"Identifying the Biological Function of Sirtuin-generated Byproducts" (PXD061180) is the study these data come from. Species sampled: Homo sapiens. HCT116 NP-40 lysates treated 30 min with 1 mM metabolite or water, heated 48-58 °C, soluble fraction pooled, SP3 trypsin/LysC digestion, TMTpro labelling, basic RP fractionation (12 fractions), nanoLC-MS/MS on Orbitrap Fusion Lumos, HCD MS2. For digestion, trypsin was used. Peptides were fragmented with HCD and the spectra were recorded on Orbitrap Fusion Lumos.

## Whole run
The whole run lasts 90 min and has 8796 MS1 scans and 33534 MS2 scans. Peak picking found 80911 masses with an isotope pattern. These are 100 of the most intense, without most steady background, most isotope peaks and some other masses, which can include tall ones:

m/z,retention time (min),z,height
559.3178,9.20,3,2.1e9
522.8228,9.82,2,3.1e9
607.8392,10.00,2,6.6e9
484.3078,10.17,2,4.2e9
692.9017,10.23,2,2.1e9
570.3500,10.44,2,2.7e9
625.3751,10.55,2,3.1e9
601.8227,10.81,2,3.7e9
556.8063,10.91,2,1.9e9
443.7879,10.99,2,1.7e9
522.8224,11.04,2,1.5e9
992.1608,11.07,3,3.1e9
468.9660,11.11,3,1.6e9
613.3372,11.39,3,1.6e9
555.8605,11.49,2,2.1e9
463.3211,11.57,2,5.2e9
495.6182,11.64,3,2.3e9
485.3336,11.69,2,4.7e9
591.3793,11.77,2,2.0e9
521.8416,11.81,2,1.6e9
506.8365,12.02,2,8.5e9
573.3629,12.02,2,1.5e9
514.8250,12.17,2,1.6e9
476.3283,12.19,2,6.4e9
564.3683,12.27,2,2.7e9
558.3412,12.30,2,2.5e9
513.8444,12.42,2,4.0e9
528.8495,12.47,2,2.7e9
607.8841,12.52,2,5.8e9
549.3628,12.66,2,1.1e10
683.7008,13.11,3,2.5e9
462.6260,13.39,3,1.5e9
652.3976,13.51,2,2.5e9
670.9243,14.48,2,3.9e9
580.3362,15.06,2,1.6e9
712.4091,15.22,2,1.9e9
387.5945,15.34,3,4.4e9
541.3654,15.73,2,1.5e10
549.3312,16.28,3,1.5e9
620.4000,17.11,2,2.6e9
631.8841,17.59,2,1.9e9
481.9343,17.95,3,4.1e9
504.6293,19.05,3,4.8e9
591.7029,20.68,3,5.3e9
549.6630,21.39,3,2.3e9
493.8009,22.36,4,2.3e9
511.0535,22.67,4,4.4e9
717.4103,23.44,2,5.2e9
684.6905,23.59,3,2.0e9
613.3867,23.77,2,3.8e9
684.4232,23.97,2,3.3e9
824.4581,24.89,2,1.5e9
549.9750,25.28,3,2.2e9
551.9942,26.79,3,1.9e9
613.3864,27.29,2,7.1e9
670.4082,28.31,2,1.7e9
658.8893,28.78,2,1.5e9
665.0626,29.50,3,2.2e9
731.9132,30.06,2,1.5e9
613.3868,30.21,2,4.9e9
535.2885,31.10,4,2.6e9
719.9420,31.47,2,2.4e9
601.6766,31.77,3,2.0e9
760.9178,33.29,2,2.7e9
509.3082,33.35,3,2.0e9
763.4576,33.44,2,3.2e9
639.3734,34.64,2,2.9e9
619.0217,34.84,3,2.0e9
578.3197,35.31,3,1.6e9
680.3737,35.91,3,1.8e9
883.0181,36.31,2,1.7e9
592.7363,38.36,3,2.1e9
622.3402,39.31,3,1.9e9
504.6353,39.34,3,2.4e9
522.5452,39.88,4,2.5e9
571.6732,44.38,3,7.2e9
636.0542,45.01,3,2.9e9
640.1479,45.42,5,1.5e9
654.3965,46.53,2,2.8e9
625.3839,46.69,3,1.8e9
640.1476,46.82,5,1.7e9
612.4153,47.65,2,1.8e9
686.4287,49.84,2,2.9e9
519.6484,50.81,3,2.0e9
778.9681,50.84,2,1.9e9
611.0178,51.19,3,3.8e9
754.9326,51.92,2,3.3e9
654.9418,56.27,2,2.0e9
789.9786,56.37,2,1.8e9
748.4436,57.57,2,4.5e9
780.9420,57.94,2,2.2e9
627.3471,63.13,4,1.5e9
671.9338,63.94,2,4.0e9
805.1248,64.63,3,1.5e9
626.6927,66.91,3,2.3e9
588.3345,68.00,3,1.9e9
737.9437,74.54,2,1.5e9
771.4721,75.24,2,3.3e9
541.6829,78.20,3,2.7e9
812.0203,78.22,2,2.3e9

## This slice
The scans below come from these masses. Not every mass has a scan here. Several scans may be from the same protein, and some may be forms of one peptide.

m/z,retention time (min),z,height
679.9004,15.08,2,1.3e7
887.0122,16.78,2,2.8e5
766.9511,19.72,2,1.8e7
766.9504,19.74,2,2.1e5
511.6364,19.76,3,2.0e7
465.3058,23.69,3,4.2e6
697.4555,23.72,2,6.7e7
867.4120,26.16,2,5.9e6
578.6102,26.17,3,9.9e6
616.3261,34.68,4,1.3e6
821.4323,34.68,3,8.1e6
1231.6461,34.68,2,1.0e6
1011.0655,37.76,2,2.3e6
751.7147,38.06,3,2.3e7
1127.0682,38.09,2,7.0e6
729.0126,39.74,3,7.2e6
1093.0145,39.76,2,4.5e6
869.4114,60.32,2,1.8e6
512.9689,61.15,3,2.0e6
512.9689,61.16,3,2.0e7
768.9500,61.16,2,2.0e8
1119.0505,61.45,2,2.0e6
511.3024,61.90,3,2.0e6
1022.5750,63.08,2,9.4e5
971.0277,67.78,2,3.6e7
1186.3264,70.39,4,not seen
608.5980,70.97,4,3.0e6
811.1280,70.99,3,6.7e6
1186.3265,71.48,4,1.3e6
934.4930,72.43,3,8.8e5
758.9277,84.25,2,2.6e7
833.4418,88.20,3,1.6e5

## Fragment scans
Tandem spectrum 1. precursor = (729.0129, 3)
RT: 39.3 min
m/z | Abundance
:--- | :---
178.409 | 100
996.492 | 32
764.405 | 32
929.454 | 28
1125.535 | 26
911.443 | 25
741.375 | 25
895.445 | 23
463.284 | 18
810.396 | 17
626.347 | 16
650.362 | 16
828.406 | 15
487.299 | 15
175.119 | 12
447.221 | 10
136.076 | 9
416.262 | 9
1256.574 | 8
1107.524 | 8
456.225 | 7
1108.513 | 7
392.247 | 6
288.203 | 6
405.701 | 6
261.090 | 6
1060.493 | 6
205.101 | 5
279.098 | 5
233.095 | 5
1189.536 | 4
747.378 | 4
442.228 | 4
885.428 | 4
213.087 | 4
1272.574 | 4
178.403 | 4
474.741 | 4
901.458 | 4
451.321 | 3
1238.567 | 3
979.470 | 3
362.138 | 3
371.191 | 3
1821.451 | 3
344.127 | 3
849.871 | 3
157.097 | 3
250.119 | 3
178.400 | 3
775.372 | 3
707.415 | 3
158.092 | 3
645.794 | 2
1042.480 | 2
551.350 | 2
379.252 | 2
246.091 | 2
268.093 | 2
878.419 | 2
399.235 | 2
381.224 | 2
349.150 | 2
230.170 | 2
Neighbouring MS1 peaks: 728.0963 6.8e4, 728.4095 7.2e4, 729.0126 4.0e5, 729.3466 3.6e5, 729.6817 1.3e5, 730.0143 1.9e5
Interpretation: [+304.2071]-SAYDSTMETMNYAQIR
Certainty: confident, 99%
Source protein: ATP-citrate synthase (ACLY, P53396)
Annotation:
y8: 996.492
y6: 764.405
b6: 929.454
y9: 1125.535
b6-H2O: 911.443
b4: 741.375
y7: 895.445
b2: 463.284
b5-H2O: 810.396
b3: 626.347
y5: 650.362
b5: 828.406
y4: 487.299
y1: 175.119
imm. Y: 136.076
y3: 416.262
y10: 1256.574
y9-H2O: 1107.524
y9-NH3: 1108.513
b1: 392.247
y2: 288.203
internal-ME: 261.090
b7: 1060.493
internal-TM-CO: 205.101
internal-YD: 279.098
internal-TM: 233.095
b8: 1189.536
y6-NH3: 747.378
b9-H2O: 1272.574
a6: 901.458
y10-H2O: 1238.567
y8-NH3: 979.470
internal-TME: 362.138
internal-TME-H2O: 344.127
y1-NH3: 158.092
b7-H2O: 1042.480
internal-MN: 246.091
y7-NH3: 878.419
y3-NH3: 399.235
internal-NYA: 349.150

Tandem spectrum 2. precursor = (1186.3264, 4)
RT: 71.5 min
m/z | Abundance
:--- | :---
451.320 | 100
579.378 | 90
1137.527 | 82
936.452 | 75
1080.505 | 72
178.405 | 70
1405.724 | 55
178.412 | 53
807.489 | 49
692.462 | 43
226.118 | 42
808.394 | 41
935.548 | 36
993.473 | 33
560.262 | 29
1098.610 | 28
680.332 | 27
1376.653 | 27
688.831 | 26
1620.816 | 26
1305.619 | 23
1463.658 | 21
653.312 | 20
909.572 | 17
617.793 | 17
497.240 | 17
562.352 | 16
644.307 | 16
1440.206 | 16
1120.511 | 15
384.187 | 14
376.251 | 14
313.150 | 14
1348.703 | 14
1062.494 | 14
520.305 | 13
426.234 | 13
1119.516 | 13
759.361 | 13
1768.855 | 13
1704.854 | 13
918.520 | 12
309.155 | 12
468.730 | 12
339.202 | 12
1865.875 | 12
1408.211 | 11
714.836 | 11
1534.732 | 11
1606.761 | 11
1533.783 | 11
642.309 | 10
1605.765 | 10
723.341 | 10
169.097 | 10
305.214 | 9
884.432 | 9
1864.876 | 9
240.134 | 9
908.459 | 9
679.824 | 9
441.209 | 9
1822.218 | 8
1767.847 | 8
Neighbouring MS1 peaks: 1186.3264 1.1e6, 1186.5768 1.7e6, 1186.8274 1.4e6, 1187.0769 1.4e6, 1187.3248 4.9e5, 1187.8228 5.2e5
Interpretation: [+304.2071]-AGSC[+57.0215]QQGSGPAASAATASPQLSSEIENLM[+15.9949]SQGYSYQDIQK[+304.2071]
Certainty: confident, 99%
Source protein: E3 ubiquitin-protein ligase CBL (CBL, P22681)
Annotation:
y1: 451.320
y2: 579.378
b9: 1137.527
b6: 936.452
b8: 1080.505
y9: 1405.724
y4: 807.489
y3: 692.462
internal-PQ: 226.118
b5: 808.394
y5: 935.548
b7: 993.473
y6: 1098.610
b4: 680.332
b12: 1376.653
y11: 1620.816
b11: 1305.619
y2-NH3: 562.352
b9-H2O+i: 1120.511
internal-ASPQ: 384.187
b1: 376.251
internal-SPQ: 313.150
y8: 1348.703
b8-H2O: 1062.494
b3: 520.305
internal-SPQL: 426.234
b9-H2O: 1119.516
y12+i: 1768.855
y5-NH3: 918.520
internal-PQL: 339.202
b18+i: 1865.875
b14: 1534.732
b15+i: 1606.761
y10: 1533.783
internal-PQLSSE: 642.309
b15: 1605.765
internal-PA: 169.097
tag ion: 305.214
y12²⁺: 884.432
b18: 1864.876
internal-PAA: 240.134
a6: 908.459
y12: 1767.847

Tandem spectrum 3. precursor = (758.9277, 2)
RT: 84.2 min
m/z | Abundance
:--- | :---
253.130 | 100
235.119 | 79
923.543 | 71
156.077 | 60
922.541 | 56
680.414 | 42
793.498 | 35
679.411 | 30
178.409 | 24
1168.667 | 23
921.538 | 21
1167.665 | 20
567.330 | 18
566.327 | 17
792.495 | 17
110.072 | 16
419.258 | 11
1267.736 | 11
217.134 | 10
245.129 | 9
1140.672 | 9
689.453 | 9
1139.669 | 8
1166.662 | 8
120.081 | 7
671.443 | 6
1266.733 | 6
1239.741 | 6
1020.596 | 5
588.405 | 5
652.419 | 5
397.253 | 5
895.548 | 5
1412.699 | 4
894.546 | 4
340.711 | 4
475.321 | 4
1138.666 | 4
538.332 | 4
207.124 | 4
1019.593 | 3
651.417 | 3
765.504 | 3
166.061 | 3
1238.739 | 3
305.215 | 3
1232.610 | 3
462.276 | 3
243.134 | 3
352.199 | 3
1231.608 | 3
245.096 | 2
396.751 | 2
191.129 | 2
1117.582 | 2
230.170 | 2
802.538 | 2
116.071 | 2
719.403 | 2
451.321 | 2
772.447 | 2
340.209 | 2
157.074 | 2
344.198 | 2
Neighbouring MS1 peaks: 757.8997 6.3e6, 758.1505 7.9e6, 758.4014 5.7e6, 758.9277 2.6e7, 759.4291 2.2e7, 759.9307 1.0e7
Interpretation: [+304.2071]-NFLIEPFVPH
Certainty: confident, 99%
Source protein: ATP-citrate synthase (ACLY, P53396)
Annotation:
y2: 253.130
y2-H2O: 235.119
y1: 156.077
b3: 679.411
b5: 921.538
b2: 566.327
b4: 792.495
imm. H: 110.072
b1: 419.258
imm. F: 120.081
a2: 538.332
a3: 651.417
tag ion: 305.215
y3: 352.199
internal-PFV: 344.198

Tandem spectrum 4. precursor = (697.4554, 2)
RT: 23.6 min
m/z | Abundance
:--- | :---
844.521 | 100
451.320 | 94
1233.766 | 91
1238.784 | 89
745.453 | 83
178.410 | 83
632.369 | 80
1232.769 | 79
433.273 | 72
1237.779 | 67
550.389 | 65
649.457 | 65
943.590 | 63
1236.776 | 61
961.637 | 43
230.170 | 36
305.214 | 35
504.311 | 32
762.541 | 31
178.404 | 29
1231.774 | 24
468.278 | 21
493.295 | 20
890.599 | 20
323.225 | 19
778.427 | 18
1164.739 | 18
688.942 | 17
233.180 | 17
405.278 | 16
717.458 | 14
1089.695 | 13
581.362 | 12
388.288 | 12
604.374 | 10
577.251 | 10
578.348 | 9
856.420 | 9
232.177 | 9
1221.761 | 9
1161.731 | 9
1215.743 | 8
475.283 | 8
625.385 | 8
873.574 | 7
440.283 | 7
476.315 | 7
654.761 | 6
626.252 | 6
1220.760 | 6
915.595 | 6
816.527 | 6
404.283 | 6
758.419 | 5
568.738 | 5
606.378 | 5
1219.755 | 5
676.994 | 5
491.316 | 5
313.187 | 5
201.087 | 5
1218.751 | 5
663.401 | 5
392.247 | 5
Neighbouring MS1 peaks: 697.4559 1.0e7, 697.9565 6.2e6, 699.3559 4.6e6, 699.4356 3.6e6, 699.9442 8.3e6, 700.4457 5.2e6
Interpretation: [+304.2071]-QAQIVVK[+304.2071]
Certainty: confident, 99%
Source protein: Coiled-coil domain-containing protein 43 (CCDC43, Q96MW1)
Annotation:
b5: 844.521
y1: 451.320
b4: 745.453
b3: 632.369
b1: 433.273
y2: 550.389
y3: 649.457
b6: 943.590
y6: 961.637
tag ion: 305.214
b2: 504.311
y4: 762.541
y5: 890.599
prec-NH3²⁺: 688.942
a1: 405.278
a4: 717.458
a3: 604.374
y5-NH3: 873.574
a2: 476.315
a6: 915.595
a5: 816.527
internal-AQI: 313.187

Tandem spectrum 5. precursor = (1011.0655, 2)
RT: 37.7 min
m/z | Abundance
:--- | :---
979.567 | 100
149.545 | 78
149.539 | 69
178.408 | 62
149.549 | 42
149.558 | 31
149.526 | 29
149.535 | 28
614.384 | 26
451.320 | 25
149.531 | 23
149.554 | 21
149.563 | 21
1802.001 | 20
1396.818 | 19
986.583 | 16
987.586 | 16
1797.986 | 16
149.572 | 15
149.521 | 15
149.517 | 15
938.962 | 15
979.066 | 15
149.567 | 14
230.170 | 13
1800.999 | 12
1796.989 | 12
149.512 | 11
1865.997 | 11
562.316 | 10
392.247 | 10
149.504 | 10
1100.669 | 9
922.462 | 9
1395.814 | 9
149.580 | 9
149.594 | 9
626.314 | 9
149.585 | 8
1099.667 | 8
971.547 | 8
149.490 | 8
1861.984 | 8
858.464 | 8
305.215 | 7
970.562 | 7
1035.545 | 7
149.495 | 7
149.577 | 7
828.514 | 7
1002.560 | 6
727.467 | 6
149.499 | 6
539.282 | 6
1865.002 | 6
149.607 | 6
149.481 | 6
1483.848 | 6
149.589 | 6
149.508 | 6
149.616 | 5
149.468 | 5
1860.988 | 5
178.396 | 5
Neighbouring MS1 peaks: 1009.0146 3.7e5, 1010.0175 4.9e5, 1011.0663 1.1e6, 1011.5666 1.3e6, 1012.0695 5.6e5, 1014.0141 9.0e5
Interpretation: [+304.2071]-SM[+15.9949]SPAQLGTTIYK[+304.2071]
Certainty: fairly confident, 90%
Source protein: Succinate--CoA ligase [ADP/GDP-forming] subunit alpha, mitochondrial (SUCLG1, P53597)
Annotation:
y2: 614.384
y1: 451.320
y6: 986.583
y6+i: 987.586
prec-CH4SO²⁺: 979.066
b3-CH4SO: 562.316
b1: 392.247
y7+i: 1100.669
b6: 922.462
y10: 1395.814
b3: 626.314
y7: 1099.667
b7-CH4SO: 971.547
b6-CH4SO: 858.464
tag ion: 305.215
b7: 1035.545
y4: 828.514
prec-NH3²⁺: 1002.560
y3: 727.467
b2: 539.282

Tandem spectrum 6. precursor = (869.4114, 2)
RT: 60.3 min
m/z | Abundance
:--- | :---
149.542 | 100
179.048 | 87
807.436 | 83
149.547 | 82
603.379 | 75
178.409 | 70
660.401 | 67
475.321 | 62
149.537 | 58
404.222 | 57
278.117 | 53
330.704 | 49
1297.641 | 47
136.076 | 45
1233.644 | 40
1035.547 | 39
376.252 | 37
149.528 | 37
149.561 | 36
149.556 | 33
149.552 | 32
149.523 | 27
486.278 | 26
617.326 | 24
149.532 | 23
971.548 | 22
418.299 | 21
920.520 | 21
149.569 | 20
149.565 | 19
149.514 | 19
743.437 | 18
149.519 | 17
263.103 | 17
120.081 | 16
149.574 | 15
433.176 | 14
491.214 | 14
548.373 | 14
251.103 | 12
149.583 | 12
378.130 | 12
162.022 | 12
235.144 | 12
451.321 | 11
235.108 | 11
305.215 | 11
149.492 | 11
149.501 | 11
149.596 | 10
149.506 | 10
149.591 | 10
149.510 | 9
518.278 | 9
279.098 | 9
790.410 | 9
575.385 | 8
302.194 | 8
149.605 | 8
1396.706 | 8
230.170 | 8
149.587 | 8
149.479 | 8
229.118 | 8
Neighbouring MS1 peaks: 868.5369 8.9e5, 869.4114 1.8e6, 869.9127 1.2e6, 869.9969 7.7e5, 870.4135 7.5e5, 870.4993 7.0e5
Interpretation: [+304.2071]-AVQGM[+15.9949]LDFDYVC[+57.0215]
Certainty: confident, 99%
Source protein: ATP-citrate synthase (ACLY, P53396)
Annotation:
y1: 179.048
b5: 807.436
b3: 603.379
b4: 660.401
b2: 475.321
y2: 278.117
b9: 1297.641
imm. Y: 136.076
b9-CH4SO: 1233.644
b7: 1035.547
b1: 376.252
b7-CH4SO: 971.548
b6: 920.520
b5-CH4SO: 743.437
imm. F: 120.081
internal-GM[+15.9949]LD: 433.176
internal-LDFD: 491.214
internal-DFD: 378.130
tag ion: 305.215
b5-NH3: 790.410
a3: 575.385
b10-CH4SO: 1396.706

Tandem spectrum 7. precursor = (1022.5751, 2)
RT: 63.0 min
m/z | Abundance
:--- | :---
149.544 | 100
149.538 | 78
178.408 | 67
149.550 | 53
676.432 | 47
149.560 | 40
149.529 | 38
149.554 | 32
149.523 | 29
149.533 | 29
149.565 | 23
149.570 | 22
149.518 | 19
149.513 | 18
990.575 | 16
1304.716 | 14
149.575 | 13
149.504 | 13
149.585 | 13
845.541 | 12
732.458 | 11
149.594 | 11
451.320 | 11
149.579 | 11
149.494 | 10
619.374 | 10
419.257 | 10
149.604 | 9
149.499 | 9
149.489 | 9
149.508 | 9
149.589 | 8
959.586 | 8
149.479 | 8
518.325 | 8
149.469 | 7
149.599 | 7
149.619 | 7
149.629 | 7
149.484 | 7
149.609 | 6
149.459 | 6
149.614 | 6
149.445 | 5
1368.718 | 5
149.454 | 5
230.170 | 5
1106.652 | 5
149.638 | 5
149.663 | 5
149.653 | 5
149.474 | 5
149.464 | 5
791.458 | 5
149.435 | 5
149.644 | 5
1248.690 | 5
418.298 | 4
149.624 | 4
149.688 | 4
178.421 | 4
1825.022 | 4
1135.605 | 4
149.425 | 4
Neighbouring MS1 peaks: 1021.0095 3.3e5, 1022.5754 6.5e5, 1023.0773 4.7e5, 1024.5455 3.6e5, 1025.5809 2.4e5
Interpretation: [+304.2071]-NVTLLNFM[+15.9949]DPQK[+304.2071]
Certainty: fairly confident, 90%
Source protein: Alpha-ketoglutarate-dependent dioxygenase FTO (FTO, Q9C0B1)
Annotation:
y3: 676.432
prec-CH4SO²⁺: 990.575
b9-CH4SO: 1304.716
b5: 845.541
b4: 732.458
y1: 451.320
b3: 619.374
b1: 419.257
b6: 959.586
b2: 518.325
b9: 1368.718
b7: 1106.652
y4: 791.458
y8-CH4SO: 1248.690
y7-CH4SO: 1135.605

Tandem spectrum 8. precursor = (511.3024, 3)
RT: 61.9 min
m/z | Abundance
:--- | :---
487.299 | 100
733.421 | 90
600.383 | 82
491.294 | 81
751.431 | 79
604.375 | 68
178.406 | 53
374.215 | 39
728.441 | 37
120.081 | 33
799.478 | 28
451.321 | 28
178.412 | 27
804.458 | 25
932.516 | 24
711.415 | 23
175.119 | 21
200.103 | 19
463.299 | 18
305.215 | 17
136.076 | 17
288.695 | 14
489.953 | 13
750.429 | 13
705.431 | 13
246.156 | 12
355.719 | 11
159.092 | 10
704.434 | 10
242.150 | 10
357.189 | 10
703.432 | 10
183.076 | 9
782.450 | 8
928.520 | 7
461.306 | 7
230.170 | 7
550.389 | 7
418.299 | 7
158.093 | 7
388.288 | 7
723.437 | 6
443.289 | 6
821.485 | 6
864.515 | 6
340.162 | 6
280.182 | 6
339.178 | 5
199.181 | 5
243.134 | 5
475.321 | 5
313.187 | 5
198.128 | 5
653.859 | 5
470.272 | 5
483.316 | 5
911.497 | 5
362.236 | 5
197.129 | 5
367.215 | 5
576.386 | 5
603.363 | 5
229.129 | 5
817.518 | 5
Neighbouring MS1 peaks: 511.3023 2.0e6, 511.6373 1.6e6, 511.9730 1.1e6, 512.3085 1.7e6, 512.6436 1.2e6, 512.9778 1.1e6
Interpretation: [+304.2071]-WLEAQIIQAR
Certainty: confident, 99%
Source protein: Coiled-coil and C2 domain-containing protein 1B (CC2D1B, Q5T0F9)
Annotation:
y4: 487.299
b3: 733.421
y5: 600.383
b1: 491.294
b2: 604.375
y3: 374.215
y6: 728.441
y7: 799.478
b4: 804.458
b5: 932.516
y6-NH3: 711.415
y1: 175.119
internal-AQ: 200.103
a1: 463.299
tag ion: 305.215
a3: 705.431
y2: 246.156
imm. W: 159.092
internal-QI: 242.150
y3-NH3: 357.189
y7-NH3: 782.450
y8: 928.520
y1-NH3: 158.093
internal-LE: 243.134
internal-AQI: 313.187
y4-NH3: 470.272
y8-NH3: 911.497
a2: 576.386
y2-NH3: 229.129

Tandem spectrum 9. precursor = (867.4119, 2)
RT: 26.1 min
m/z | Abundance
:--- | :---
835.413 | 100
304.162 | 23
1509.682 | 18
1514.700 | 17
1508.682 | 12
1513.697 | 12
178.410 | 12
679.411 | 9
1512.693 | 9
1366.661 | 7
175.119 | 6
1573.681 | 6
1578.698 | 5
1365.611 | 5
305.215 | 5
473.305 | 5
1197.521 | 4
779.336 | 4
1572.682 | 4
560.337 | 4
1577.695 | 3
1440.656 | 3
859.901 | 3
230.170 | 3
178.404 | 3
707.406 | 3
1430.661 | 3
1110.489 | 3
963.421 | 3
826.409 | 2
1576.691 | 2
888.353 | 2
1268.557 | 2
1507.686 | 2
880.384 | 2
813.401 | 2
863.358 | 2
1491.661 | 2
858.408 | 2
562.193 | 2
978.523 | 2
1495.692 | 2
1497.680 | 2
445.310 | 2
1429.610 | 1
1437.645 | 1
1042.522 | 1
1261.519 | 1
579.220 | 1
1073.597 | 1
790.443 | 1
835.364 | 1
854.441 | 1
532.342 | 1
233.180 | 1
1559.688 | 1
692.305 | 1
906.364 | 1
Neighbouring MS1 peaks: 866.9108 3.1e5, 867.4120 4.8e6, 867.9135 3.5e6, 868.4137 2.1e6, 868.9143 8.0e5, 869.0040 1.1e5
Interpretation: [+304.2071]-PASFM[+15.9949]TSIC[+57.0215]DER
Certainty: confident, 99%
Source protein: ATP-citrate synthase (ACLY, P53396)
Annotation:
prec-CH4SO²⁺: 835.413
y2: 304.162
a4: 679.411
b10-CH4SO: 1366.661
y1: 175.119
tag ion: 305.215
b2: 473.305
y10-CH4SO: 1197.521
y6: 779.336
b3: 560.337
b4: 707.406
b10: 1430.661
y9-CH4SO: 1110.489
y8-CH4SO: 963.421
y11-CH4SO: 1268.557
y7: 880.384
y7-NH3: 863.358
prec-H2O²⁺: 858.408
y4-NH3: 562.193
b7-CH4SO: 978.523
a2: 445.310
b7: 1042.522
y10: 1261.519
y4: 579.220
b5-CH4SO: 790.443
b5: 854.441
a3: 532.342
y5: 692.305

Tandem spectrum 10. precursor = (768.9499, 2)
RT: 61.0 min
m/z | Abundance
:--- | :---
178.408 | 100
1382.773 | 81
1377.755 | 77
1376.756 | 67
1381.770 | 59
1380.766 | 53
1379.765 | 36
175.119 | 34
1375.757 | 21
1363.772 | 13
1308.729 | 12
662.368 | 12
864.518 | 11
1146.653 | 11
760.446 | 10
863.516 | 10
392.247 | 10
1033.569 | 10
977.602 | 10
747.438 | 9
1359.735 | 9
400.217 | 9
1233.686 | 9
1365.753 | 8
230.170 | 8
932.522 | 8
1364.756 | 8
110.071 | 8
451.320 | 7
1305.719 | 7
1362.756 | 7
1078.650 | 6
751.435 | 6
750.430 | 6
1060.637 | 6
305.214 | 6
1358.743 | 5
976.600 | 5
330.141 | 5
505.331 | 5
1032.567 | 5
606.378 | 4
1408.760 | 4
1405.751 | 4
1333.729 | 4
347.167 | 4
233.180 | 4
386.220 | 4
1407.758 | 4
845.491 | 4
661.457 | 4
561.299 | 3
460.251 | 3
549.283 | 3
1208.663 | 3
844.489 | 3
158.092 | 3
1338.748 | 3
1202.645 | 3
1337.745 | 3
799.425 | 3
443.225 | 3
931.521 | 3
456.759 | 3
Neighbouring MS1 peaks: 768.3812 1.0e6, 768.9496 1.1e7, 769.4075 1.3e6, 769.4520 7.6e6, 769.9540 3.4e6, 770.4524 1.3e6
Interpretation: [+304.2071]-SLTSGLLTIGDR
Certainty: fairly confident, 90%
Source protein: ATP-citrate synthase (ACLY, P53396)
Annotation:
y1: 175.119
b6: 863.516
b1: 392.247
b5: 750.430
tag ion: 305.214
b7: 976.600
y3-NH3: 330.141
b2: 505.331
y10: 1032.567
b3: 606.378
y3: 347.167
y5: 561.299
y4: 460.251
y8: 844.489
y1-NH3: 158.092
y4-NH3: 443.225
y9: 931.521

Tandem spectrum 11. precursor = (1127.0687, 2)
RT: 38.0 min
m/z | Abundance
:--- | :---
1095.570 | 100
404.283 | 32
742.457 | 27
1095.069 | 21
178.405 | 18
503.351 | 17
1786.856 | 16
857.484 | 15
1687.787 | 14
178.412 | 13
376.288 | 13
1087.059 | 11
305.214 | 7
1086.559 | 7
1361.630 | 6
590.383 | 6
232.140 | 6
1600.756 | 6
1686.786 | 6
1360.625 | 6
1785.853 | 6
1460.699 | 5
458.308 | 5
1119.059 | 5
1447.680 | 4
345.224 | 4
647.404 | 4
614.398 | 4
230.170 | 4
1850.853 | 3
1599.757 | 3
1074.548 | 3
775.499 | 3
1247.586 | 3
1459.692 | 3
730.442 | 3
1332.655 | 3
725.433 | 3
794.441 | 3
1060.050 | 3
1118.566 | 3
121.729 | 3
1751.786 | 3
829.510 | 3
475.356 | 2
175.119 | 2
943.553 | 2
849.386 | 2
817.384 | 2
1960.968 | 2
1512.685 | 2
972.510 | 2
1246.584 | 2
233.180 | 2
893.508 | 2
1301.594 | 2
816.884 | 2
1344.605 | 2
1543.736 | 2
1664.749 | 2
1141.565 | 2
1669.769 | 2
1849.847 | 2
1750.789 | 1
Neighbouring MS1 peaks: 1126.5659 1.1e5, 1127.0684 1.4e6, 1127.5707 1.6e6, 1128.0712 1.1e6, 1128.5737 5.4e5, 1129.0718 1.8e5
Interpretation: [+304.2071]-VVSGM[+15.9949]VNC[+57.0215]NDDQGVLLGR
Certainty: confident, 99%
Source protein: Protein-glutamine gamma-glutamyltransferase 2 (TGM2, P21980)
Annotation:
b1: 404.283
y7: 742.457
prec-CH4SO²⁺: 1095.069
b2: 503.351
y8: 857.484
a1: 376.288
tag ion: 305.214
y10: 1086.559
y12+i: 1361.630
b3: 590.383
y2: 232.140
y15-CH4SO+i: 1600.756
y16-CH4SO: 1686.786
y12: 1360.625
y17-CH4SO: 1785.853
y13+i: 1460.699
y4: 458.308
b11-CH4SO: 1447.680
y3: 345.224
b4: 647.404
y6: 614.398
y15-CH4SO: 1599.757
y13: 1459.692
b5-CH4SO: 730.442
b10-CH4SO: 1332.655
y7-NH3: 725.433
b5: 794.441
y16+i: 1751.786
b6-CH4SO: 829.510
a2: 475.356
y1: 175.119
b7-CH4SO: 943.553
y9: 972.510
y11: 1246.584
b6: 893.508
y17: 1849.847
y16: 1750.789

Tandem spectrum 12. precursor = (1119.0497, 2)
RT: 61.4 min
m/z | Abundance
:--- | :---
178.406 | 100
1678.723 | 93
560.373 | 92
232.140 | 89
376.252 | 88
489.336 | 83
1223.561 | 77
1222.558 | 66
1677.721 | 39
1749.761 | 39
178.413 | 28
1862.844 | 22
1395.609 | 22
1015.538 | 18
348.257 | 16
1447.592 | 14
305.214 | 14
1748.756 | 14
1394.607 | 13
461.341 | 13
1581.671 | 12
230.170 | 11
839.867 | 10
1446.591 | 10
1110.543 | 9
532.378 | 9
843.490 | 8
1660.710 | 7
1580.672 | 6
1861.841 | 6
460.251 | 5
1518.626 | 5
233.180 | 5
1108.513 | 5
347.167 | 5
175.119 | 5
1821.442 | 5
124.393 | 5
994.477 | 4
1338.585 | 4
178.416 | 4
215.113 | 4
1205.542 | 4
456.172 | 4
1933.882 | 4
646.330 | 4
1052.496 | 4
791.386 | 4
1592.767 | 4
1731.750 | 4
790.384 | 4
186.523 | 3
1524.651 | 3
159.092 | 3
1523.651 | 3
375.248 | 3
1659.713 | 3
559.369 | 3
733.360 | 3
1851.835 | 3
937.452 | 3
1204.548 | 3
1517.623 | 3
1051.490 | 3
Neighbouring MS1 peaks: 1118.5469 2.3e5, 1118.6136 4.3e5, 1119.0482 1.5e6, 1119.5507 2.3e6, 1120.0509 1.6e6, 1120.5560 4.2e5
Interpretation: [+304.2071]-AIAPGEGDGGGGGFGSWLDGR
Certainty: confident, 99%
Source protein: Coiled-coil domain-containing protein 43 (CCDC43, Q96MW1)
Annotation:
b3: 560.373
y2: 232.140
b1: 376.252
b2: 489.336
y13+i: 1223.561
y13: 1222.558
y18: 1677.721
y15+i: 1395.609
b8: 1015.538
a1: 348.257
tag ion: 305.214
y19: 1748.756
y15: 1394.607
a2: 461.341
prec-NH3²⁺: 1110.543
a3: 532.378
b6: 843.490
y18-NH3: 1660.710
y17: 1580.672
y20: 1861.841
y4: 460.251
y11: 1108.513
y3: 347.167
y1: 175.119
y9: 994.477
y2-NH3: 215.113
y13-NH3: 1205.542
internal-PGEGD: 456.172
y5: 646.330
y10+i: 1052.496
y7: 790.384
y16+i: 1524.651
imm. W: 159.092
y16: 1523.651
y18-H2O: 1659.713
y6: 733.360
y8: 937.452
y13-H2O: 1204.548
y10: 1051.490

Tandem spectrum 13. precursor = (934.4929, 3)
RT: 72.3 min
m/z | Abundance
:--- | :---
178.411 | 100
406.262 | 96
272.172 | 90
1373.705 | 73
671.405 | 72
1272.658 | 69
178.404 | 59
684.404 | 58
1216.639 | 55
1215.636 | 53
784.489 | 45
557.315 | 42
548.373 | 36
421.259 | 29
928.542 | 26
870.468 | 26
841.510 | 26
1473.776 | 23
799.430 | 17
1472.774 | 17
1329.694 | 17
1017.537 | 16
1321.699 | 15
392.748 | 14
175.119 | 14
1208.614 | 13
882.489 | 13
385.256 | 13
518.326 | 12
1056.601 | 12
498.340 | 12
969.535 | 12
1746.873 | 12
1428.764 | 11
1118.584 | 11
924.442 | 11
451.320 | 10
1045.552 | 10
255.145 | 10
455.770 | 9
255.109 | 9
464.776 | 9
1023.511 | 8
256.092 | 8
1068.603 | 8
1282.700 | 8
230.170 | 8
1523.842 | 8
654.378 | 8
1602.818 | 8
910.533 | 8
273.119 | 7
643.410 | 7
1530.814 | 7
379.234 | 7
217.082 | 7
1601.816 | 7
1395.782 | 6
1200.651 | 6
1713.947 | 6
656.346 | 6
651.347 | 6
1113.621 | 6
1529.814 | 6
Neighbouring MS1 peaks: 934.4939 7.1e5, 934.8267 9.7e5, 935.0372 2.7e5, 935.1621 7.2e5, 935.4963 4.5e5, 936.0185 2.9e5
Interpretation: [+304.2071]-TPPALGSQGSEVTGPTFADGELIPR
Certainty: confident, 99%
Source protein: Isoform 2 of Rab11 family-interacting protein 4 (RAB11FIP4, Q86YS3-2)
Annotation:
b1: 406.262
y2: 272.172
y13: 1373.705
b4: 671.405
y12: 1272.658
y6: 684.404
y11+i: 1216.639
y11: 1215.636
b5: 784.489
b7: 928.542
y8: 870.468
b6: 841.510
y14+i: 1473.776
y7: 799.430
y14: 1472.774
b11: 1329.694
y9: 1017.537
y1: 175.119
y3: 385.256
b8: 1056.601
y4: 498.340
b12: 1428.764
y10: 1118.584
y2-NH3: 255.145
internal-GSQ-H2O: 255.109
y15+i: 1602.818
b7-H2O: 910.533
internal-GSQ: 273.119
a4: 643.410
b13+i: 1530.814
internal-PPAL: 379.234
internal-SE: 217.082
y15: 1601.816
b10: 1200.651
b9: 1113.621
b13: 1529.814

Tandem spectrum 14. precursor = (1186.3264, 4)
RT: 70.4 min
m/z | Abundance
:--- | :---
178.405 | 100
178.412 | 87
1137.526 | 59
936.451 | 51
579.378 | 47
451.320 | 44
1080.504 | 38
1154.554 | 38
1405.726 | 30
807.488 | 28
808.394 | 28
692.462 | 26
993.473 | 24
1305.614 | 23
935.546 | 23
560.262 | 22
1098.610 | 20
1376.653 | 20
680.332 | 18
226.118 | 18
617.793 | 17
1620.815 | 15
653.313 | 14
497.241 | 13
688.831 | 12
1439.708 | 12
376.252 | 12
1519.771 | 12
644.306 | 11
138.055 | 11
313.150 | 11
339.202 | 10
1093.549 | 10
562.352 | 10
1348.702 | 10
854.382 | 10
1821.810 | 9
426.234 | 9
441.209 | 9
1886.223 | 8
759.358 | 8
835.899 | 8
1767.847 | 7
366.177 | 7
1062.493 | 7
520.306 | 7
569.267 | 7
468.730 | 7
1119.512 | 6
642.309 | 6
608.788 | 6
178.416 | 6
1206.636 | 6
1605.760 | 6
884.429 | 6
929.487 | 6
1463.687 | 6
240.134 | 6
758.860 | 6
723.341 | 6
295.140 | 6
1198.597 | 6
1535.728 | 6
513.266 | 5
Same precursor as scan 2. Shared peaks include that scan's y4, y5, y6, y8, y9, y11, y12 and y12²⁺.
Interpretation: [+304.2071]-AGSC[+57.0215]QQGSGPAASAATASPQLSSEIENLM[+15.9949]SQGYSYQDIQK[+304.2071]
Certainty: confident, 99%
Source protein: E3 ubiquitin-protein ligase CBL (CBL, P22681)
Annotation:
b9: 1137.526
b6: 936.451
y2: 579.378
y1: 451.320
b8: 1080.504
y9: 1405.726
y4: 807.488
b5: 808.394
y3: 692.462
b7: 993.473
b11: 1305.614
y5: 935.546
y6: 1098.610
b12: 1376.653
b4: 680.332
internal-PQ: 226.118
y11: 1620.815
y22²⁺: 1439.708
b1: 376.252
internal-SPQ: 313.150
internal-PQL: 339.202
y2-NH3: 562.352
y8: 1348.702
internal-SPQL: 426.234
y12: 1767.847
b8-H2O: 1062.493
b3: 520.306
b9-H2O: 1119.512
internal-PQLSSE: 642.309
b15: 1605.760
y12²⁺: 884.429
b13: 1463.687
internal-PAA: 240.134
internal-SPQ-H2O: 295.140
internal-PQLSS: 513.266

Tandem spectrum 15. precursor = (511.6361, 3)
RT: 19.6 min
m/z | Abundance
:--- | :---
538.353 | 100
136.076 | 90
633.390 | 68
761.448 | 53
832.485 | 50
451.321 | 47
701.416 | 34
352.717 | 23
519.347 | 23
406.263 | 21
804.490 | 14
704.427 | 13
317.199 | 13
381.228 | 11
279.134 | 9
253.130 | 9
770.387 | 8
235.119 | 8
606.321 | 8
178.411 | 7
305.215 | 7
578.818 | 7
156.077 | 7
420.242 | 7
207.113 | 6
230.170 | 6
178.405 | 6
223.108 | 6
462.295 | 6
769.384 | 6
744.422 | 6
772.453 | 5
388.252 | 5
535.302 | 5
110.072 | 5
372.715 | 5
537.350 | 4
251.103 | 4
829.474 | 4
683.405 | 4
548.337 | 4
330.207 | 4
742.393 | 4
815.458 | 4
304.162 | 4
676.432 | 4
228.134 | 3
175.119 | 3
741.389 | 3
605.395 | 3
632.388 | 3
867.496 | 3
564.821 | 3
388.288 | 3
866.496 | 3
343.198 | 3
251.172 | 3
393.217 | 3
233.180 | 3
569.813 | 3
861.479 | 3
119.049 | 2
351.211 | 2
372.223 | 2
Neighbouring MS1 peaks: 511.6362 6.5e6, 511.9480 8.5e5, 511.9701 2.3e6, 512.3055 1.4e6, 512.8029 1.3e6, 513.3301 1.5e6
Interpretation: [+304.2071]-TLNAGAYSK[+304.2071]
Certainty: confident, 99%
Source protein: Palmitoyl-protein thioesterase 1 (PPT1, P50897)
Annotation:
y2: 538.353
imm. Y: 136.076
b3: 633.390
b5: 761.448
b6: 832.485
y1: 451.321
y3: 701.416
b2: 519.347
b1: 406.263
a6: 804.490
b4: 704.427
tag ion: 305.215
internal-YS-CO: 223.108
b5-NH3: 744.422
y4: 772.453
internal-YS: 251.103
y5: 829.474
y3-H2O: 683.405
b6-NH3: 815.458
a4: 676.432
internal-LN: 228.134
a3: 605.395
y3²⁺: 351.211

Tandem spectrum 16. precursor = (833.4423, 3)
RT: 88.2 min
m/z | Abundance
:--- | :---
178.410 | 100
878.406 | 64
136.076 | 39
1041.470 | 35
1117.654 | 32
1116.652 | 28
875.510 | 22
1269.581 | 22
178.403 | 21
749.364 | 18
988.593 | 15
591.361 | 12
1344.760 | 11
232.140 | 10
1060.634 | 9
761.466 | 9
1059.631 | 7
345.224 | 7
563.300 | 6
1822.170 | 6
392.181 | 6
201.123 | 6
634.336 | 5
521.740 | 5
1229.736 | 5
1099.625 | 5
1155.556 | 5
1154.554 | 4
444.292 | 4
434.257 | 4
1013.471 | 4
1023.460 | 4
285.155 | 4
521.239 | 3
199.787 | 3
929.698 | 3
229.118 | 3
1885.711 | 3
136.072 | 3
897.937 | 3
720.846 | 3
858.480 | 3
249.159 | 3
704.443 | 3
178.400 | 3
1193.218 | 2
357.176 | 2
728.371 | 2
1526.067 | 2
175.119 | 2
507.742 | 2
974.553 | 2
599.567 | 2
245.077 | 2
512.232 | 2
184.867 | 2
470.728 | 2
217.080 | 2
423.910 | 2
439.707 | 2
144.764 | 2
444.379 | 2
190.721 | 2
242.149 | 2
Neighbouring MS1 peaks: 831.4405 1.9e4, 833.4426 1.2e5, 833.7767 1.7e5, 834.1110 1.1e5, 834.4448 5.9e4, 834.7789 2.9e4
Interpretation: [+304.2071]-EEADEYIDIGALNGIFVLGR
Certainty: confident, 99%
Source protein: ATP-citrate synthase (ACLY, P53396)
Annotation:
b5: 878.406
imm. Y: 136.076
b6: 1041.470
y11+i: 1117.654
y11: 1116.652
y8: 875.510
b8: 1269.581
b4: 749.364
y9: 988.593
y5: 591.361
y13: 1344.760
y2: 232.140
y10+i: 1060.634
y7: 761.466
y10: 1059.631
y3: 345.224
b2: 563.300
internal-YID: 392.181
internal-ID-CO: 201.123
b3: 634.336
y12: 1229.736
y11-NH3: 1099.625
b7+i: 1155.556
b7: 1154.554
y4: 444.292
b1: 434.257
a6: 1013.471
b6-H2O: 1023.460
internal-LNG: 285.155
internal-ID: 229.118
y8-NH3: 858.480
y6: 704.443
internal-DIGA: 357.176
y1: 175.119
internal-DE: 245.077
internal-DE-CO: 217.080
internal-IGA: 242.149

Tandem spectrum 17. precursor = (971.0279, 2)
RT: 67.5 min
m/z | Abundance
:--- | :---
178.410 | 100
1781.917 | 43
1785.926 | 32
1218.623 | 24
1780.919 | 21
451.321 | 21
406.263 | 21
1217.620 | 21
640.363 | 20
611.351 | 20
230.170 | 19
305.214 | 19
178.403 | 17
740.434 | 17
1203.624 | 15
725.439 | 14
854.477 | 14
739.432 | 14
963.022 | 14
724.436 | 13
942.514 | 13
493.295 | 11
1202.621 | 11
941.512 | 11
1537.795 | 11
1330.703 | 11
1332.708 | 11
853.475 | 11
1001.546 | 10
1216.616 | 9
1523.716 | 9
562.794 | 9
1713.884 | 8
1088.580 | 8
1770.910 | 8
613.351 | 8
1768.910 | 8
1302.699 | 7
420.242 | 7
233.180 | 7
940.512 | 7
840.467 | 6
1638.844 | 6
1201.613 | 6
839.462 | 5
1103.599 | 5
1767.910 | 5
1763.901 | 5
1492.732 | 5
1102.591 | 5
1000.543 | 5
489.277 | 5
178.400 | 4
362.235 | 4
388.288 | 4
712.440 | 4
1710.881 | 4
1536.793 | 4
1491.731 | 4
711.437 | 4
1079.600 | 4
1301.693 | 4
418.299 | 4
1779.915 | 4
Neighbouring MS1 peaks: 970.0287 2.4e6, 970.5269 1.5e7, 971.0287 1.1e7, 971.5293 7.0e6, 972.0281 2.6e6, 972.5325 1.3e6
Interpretation: no confident match
Part of the spectrum fits: [+304.2071]-TSFVNFTDIC[+57.0215]K[+304.2071] (2+), giving y1 451.321, b2 493.295, y2 611.351, b3 640.363, y3 724.436, b4 739.432, y4 839.462, b5 853.475, y5 940.512, b6 1000.543, y7 1201.613, b8 1216.616

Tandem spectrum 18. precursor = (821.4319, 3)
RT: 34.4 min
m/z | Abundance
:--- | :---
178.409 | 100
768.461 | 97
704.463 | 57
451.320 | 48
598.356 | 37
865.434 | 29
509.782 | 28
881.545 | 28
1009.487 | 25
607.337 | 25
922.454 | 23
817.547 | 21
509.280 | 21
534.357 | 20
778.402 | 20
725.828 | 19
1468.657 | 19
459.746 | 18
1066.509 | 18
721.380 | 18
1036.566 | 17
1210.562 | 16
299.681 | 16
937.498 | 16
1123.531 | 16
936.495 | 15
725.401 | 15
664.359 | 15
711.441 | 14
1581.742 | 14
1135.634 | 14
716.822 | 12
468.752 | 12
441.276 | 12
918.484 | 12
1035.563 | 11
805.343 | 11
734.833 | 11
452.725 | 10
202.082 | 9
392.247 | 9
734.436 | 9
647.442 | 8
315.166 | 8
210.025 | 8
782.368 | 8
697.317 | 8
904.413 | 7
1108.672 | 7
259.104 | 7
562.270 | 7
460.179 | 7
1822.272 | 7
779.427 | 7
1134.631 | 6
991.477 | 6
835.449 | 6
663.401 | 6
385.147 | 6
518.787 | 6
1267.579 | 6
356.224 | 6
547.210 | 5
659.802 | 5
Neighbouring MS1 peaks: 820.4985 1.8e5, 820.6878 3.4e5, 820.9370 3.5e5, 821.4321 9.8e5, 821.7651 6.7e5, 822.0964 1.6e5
Interpretation: [+304.2071]-SSGAGGGSGSGGSGSGGLIGLM[+15.9949]K[+304.2071]
Certainty: confident, 99%
Source protein: E3 ubiquitin-protein ligase CBL (CBL, P22681)
Annotation:
y4: 768.461
y4-CH4SO: 704.463
y1: 451.320
y2: 598.356
b8: 865.434
y5: 881.545
b10: 1009.487
b4: 607.337
b9: 922.454
y5-CH4SO: 817.547
y2-CH4SO: 534.357
b7: 778.402
b17: 1468.657
b11: 1066.509
b6: 721.380
b13: 1210.562
y2²⁺: 299.681
b12: 1123.531
b5: 664.359
y3: 711.441
b18: 1581.742
y5²⁺: 441.276
internal-GGS: 202.082
b1: 392.247
y3-CH4SO: 647.442
internal-SGGL: 315.166
y8: 1108.672
internal-GGGS: 259.104
b10-H2O: 991.477
b14: 1267.579
y3²⁺: 356.224

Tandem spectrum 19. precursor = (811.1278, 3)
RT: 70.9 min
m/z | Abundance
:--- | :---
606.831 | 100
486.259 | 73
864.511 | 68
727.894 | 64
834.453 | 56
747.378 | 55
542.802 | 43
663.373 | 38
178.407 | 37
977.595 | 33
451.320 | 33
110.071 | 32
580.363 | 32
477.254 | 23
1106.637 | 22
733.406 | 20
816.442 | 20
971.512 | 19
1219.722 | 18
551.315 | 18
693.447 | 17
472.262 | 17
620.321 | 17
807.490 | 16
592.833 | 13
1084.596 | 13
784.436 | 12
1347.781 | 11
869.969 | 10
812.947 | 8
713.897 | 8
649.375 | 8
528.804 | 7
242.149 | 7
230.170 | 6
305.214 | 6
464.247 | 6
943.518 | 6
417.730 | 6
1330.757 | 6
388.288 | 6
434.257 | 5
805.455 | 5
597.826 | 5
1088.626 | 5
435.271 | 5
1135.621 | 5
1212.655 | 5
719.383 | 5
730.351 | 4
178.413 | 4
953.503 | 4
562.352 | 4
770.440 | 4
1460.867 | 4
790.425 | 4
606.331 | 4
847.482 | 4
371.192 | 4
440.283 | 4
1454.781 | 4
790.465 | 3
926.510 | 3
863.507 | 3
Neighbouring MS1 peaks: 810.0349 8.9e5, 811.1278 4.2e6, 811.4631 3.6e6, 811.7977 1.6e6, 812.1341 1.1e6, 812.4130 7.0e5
Interpretation: [+304.2071]-EGEITHLQLEIGNLEK[+304.2071]
Certainty: confident, 99%
Source protein: TATA element modulatory factor (TMF1, P82094)
Annotation:
b8²⁺: 606.831
b6²⁺: 486.259
y5: 864.511
b10²⁺: 727.894
b5: 834.453
b7²⁺: 542.802
b9²⁺: 663.373
y6: 977.595
y1: 451.320
imm. H: 110.071
y2: 580.363
b6-H2O²⁺: 477.254
y7: 1106.637
b4: 733.406
b5-H2O: 816.442
b6: 971.512
y8: 1219.722
y3: 693.447
b3: 620.321
y4: 807.490
b7: 1084.596
b11²⁺: 784.436
y9: 1347.781
b13²⁺: 869.969
b12²⁺: 812.947
internal-LQ: 242.149
tag ion: 305.214
a6: 943.518
y9-NH3: 1330.757
b1: 434.257
prec-NH3³⁺: 805.455
b8-H2O²⁺: 597.826
y7-H2O: 1088.626
b8: 1212.655
b10-NH3²⁺: 719.383
b6-H2O: 953.503
y2-H2O: 562.352
y10: 1460.867
y5-NH3: 847.482
internal-QLE: 371.192
b10: 1454.781
y4-NH3: 790.465
b14²⁺: 926.510

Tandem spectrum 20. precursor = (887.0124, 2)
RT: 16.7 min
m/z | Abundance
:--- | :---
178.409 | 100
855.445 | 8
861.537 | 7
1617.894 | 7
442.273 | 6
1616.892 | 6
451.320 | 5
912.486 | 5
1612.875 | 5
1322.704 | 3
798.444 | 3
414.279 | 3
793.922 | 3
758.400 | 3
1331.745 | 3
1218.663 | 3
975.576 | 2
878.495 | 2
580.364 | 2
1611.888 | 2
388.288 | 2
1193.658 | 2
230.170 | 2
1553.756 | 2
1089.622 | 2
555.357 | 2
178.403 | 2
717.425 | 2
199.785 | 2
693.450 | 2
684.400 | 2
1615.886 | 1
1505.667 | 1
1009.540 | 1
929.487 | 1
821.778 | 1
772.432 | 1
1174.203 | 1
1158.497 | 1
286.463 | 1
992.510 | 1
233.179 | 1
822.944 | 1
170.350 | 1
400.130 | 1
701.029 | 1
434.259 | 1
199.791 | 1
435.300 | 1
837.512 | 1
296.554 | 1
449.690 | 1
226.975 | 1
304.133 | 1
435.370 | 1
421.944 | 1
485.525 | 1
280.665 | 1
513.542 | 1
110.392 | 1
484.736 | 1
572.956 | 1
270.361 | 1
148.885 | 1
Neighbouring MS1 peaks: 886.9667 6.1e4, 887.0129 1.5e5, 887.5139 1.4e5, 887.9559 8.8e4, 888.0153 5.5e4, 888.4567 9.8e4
Interpretation: [+304.2071]-HLENNPALEK[+304.2071]
Certainty: confident, 99%
Source protein: Putative ribosomal protein uL10-like (RPLP0P6, Q8NHW5) (or a close relative)
Annotation:
y5: 861.537
b1: 442.273
y1: 451.320
b5: 912.486
b9: 1322.704
b4: 798.444
a1: 414.279
y9: 1331.745
y8: 1218.663
y6: 975.576
prec-NH3²⁺: 878.495
y2: 580.364
b8: 1193.658
y7: 1089.622
b2: 555.357
y3: 693.450
b3: 684.400
b6: 1009.540
b6-NH3: 992.510

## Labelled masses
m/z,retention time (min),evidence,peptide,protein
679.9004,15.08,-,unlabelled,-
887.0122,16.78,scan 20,[+304.2071]-HLENNPALEK[+304.2071],RPLP0P6 (or a close relative)
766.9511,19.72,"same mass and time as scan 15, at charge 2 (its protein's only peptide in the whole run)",[+304.2071]-TLNAGAYSK[+304.2071],PPT1 (rests on one peptide)
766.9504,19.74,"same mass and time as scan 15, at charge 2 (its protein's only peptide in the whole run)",[+304.2071]-TLNAGAYSK[+304.2071],PPT1 (rests on one peptide)
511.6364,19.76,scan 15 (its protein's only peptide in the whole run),[+304.2071]-TLNAGAYSK[+304.2071],PPT1 (rests on one peptide)
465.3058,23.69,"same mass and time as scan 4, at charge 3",[+304.2071]-QAQIVVK[+304.2071],CCDC43
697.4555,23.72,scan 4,[+304.2071]-QAQIVVK[+304.2071],CCDC43
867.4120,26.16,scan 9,[+304.2071]-PASFM[+15.9949]TSIC[+57.0215]DER,ACLY
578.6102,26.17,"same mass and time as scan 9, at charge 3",[+304.2071]-PASFM[+15.9949]TSIC[+57.0215]DER,ACLY
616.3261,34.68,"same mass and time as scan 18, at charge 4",[+304.2071]-SSGAGGGSGSGGSGSGGLIGLM[+15.9949]K[+304.2071],CBL
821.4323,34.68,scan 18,[+304.2071]-SSGAGGGSGSGGSGSGGLIGLM[+15.9949]K[+304.2071],CBL
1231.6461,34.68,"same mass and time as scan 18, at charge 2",[+304.2071]-SSGAGGGSGSGGSGSGGLIGLM[+15.9949]K[+304.2071],CBL
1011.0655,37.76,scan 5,[+304.2071]-SM[+15.9949]SPAQLGTTIYK[+304.2071],SUCLG1
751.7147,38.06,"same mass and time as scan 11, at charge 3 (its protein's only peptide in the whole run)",[+304.2071]-VVSGM[+15.9949]VNC[+57.0215]NDDQGVLLGR,TGM2 (rests on one peptide)
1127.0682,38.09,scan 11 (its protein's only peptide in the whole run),[+304.2071]-VVSGM[+15.9949]VNC[+57.0215]NDDQGVLLGR,TGM2 (rests on one peptide)
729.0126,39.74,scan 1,[+304.2071]-SAYDSTMETMNYAQIR,ACLY
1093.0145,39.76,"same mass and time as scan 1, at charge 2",[+304.2071]-SAYDSTMETMNYAQIR,ACLY
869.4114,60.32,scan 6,[+304.2071]-AVQGM[+15.9949]LDFDYVC[+57.0215],ACLY
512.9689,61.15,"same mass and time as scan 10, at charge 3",[+304.2071]-SLTSGLLTIGDR,ACLY
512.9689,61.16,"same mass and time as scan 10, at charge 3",[+304.2071]-SLTSGLLTIGDR,ACLY
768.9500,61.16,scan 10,[+304.2071]-SLTSGLLTIGDR,ACLY
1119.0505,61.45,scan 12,[+304.2071]-AIAPGEGDGGGGGFGSWLDGR,CCDC43
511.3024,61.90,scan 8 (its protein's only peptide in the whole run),[+304.2071]-WLEAQIIQAR,CC2D1B (rests on one peptide)
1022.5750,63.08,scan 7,[+304.2071]-NVTLLNFM[+15.9949]DPQK[+304.2071],FTO
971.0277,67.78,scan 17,unlabelled,-
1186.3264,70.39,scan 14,[+304.2071]-AGSC[+57.0215]QQGSGPAASAATASPQLSSEIENLM[+15.9949]SQGYSYQDIQK[+304.2071],CBL
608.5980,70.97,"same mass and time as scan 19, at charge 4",[+304.2071]-EGEITHLQLEIGNLEK[+304.2071],TMF1
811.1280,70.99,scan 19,[+304.2071]-EGEITHLQLEIGNLEK[+304.2071],TMF1
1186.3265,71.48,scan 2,[+304.2071]-AGSC[+57.0215]QQGSGPAASAATASPQLSSEIENLM[+15.9949]SQGYSYQDIQK[+304.2071],CBL
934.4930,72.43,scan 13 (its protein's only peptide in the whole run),[+304.2071]-TPPALGSQGSEVTGPTFADGELIPR,RAB11FIP4 (rests on one peptide)
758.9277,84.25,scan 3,[+304.2071]-NFLIEPFVPH,ACLY
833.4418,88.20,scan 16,[+304.2071]-EEADEYIDIGALNGIFVLGR,ACLY

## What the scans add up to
- Scans 1, 3, 6, 9, 10 and 16: 6 peptides of ATP-citrate synthase (ACLY, P53396). These scans cover residues 104-113, 508-519, 577-592, 837-848, 923-934 and 1046-1065 of its 1101 residues.
- Scans 2, 14 and 18: 2 peptides of E3 ubiquitin-protein ligase CBL (CBL, P22681). These scans cover residues 8-30 and 837-876 of its 906 residues.
- Scans 4 and 12: 2 peptides of Coiled-coil domain-containing protein 43 (CCDC43, Q96MW1). These scans cover residues 9-29 and 110-116 of its 224 residues.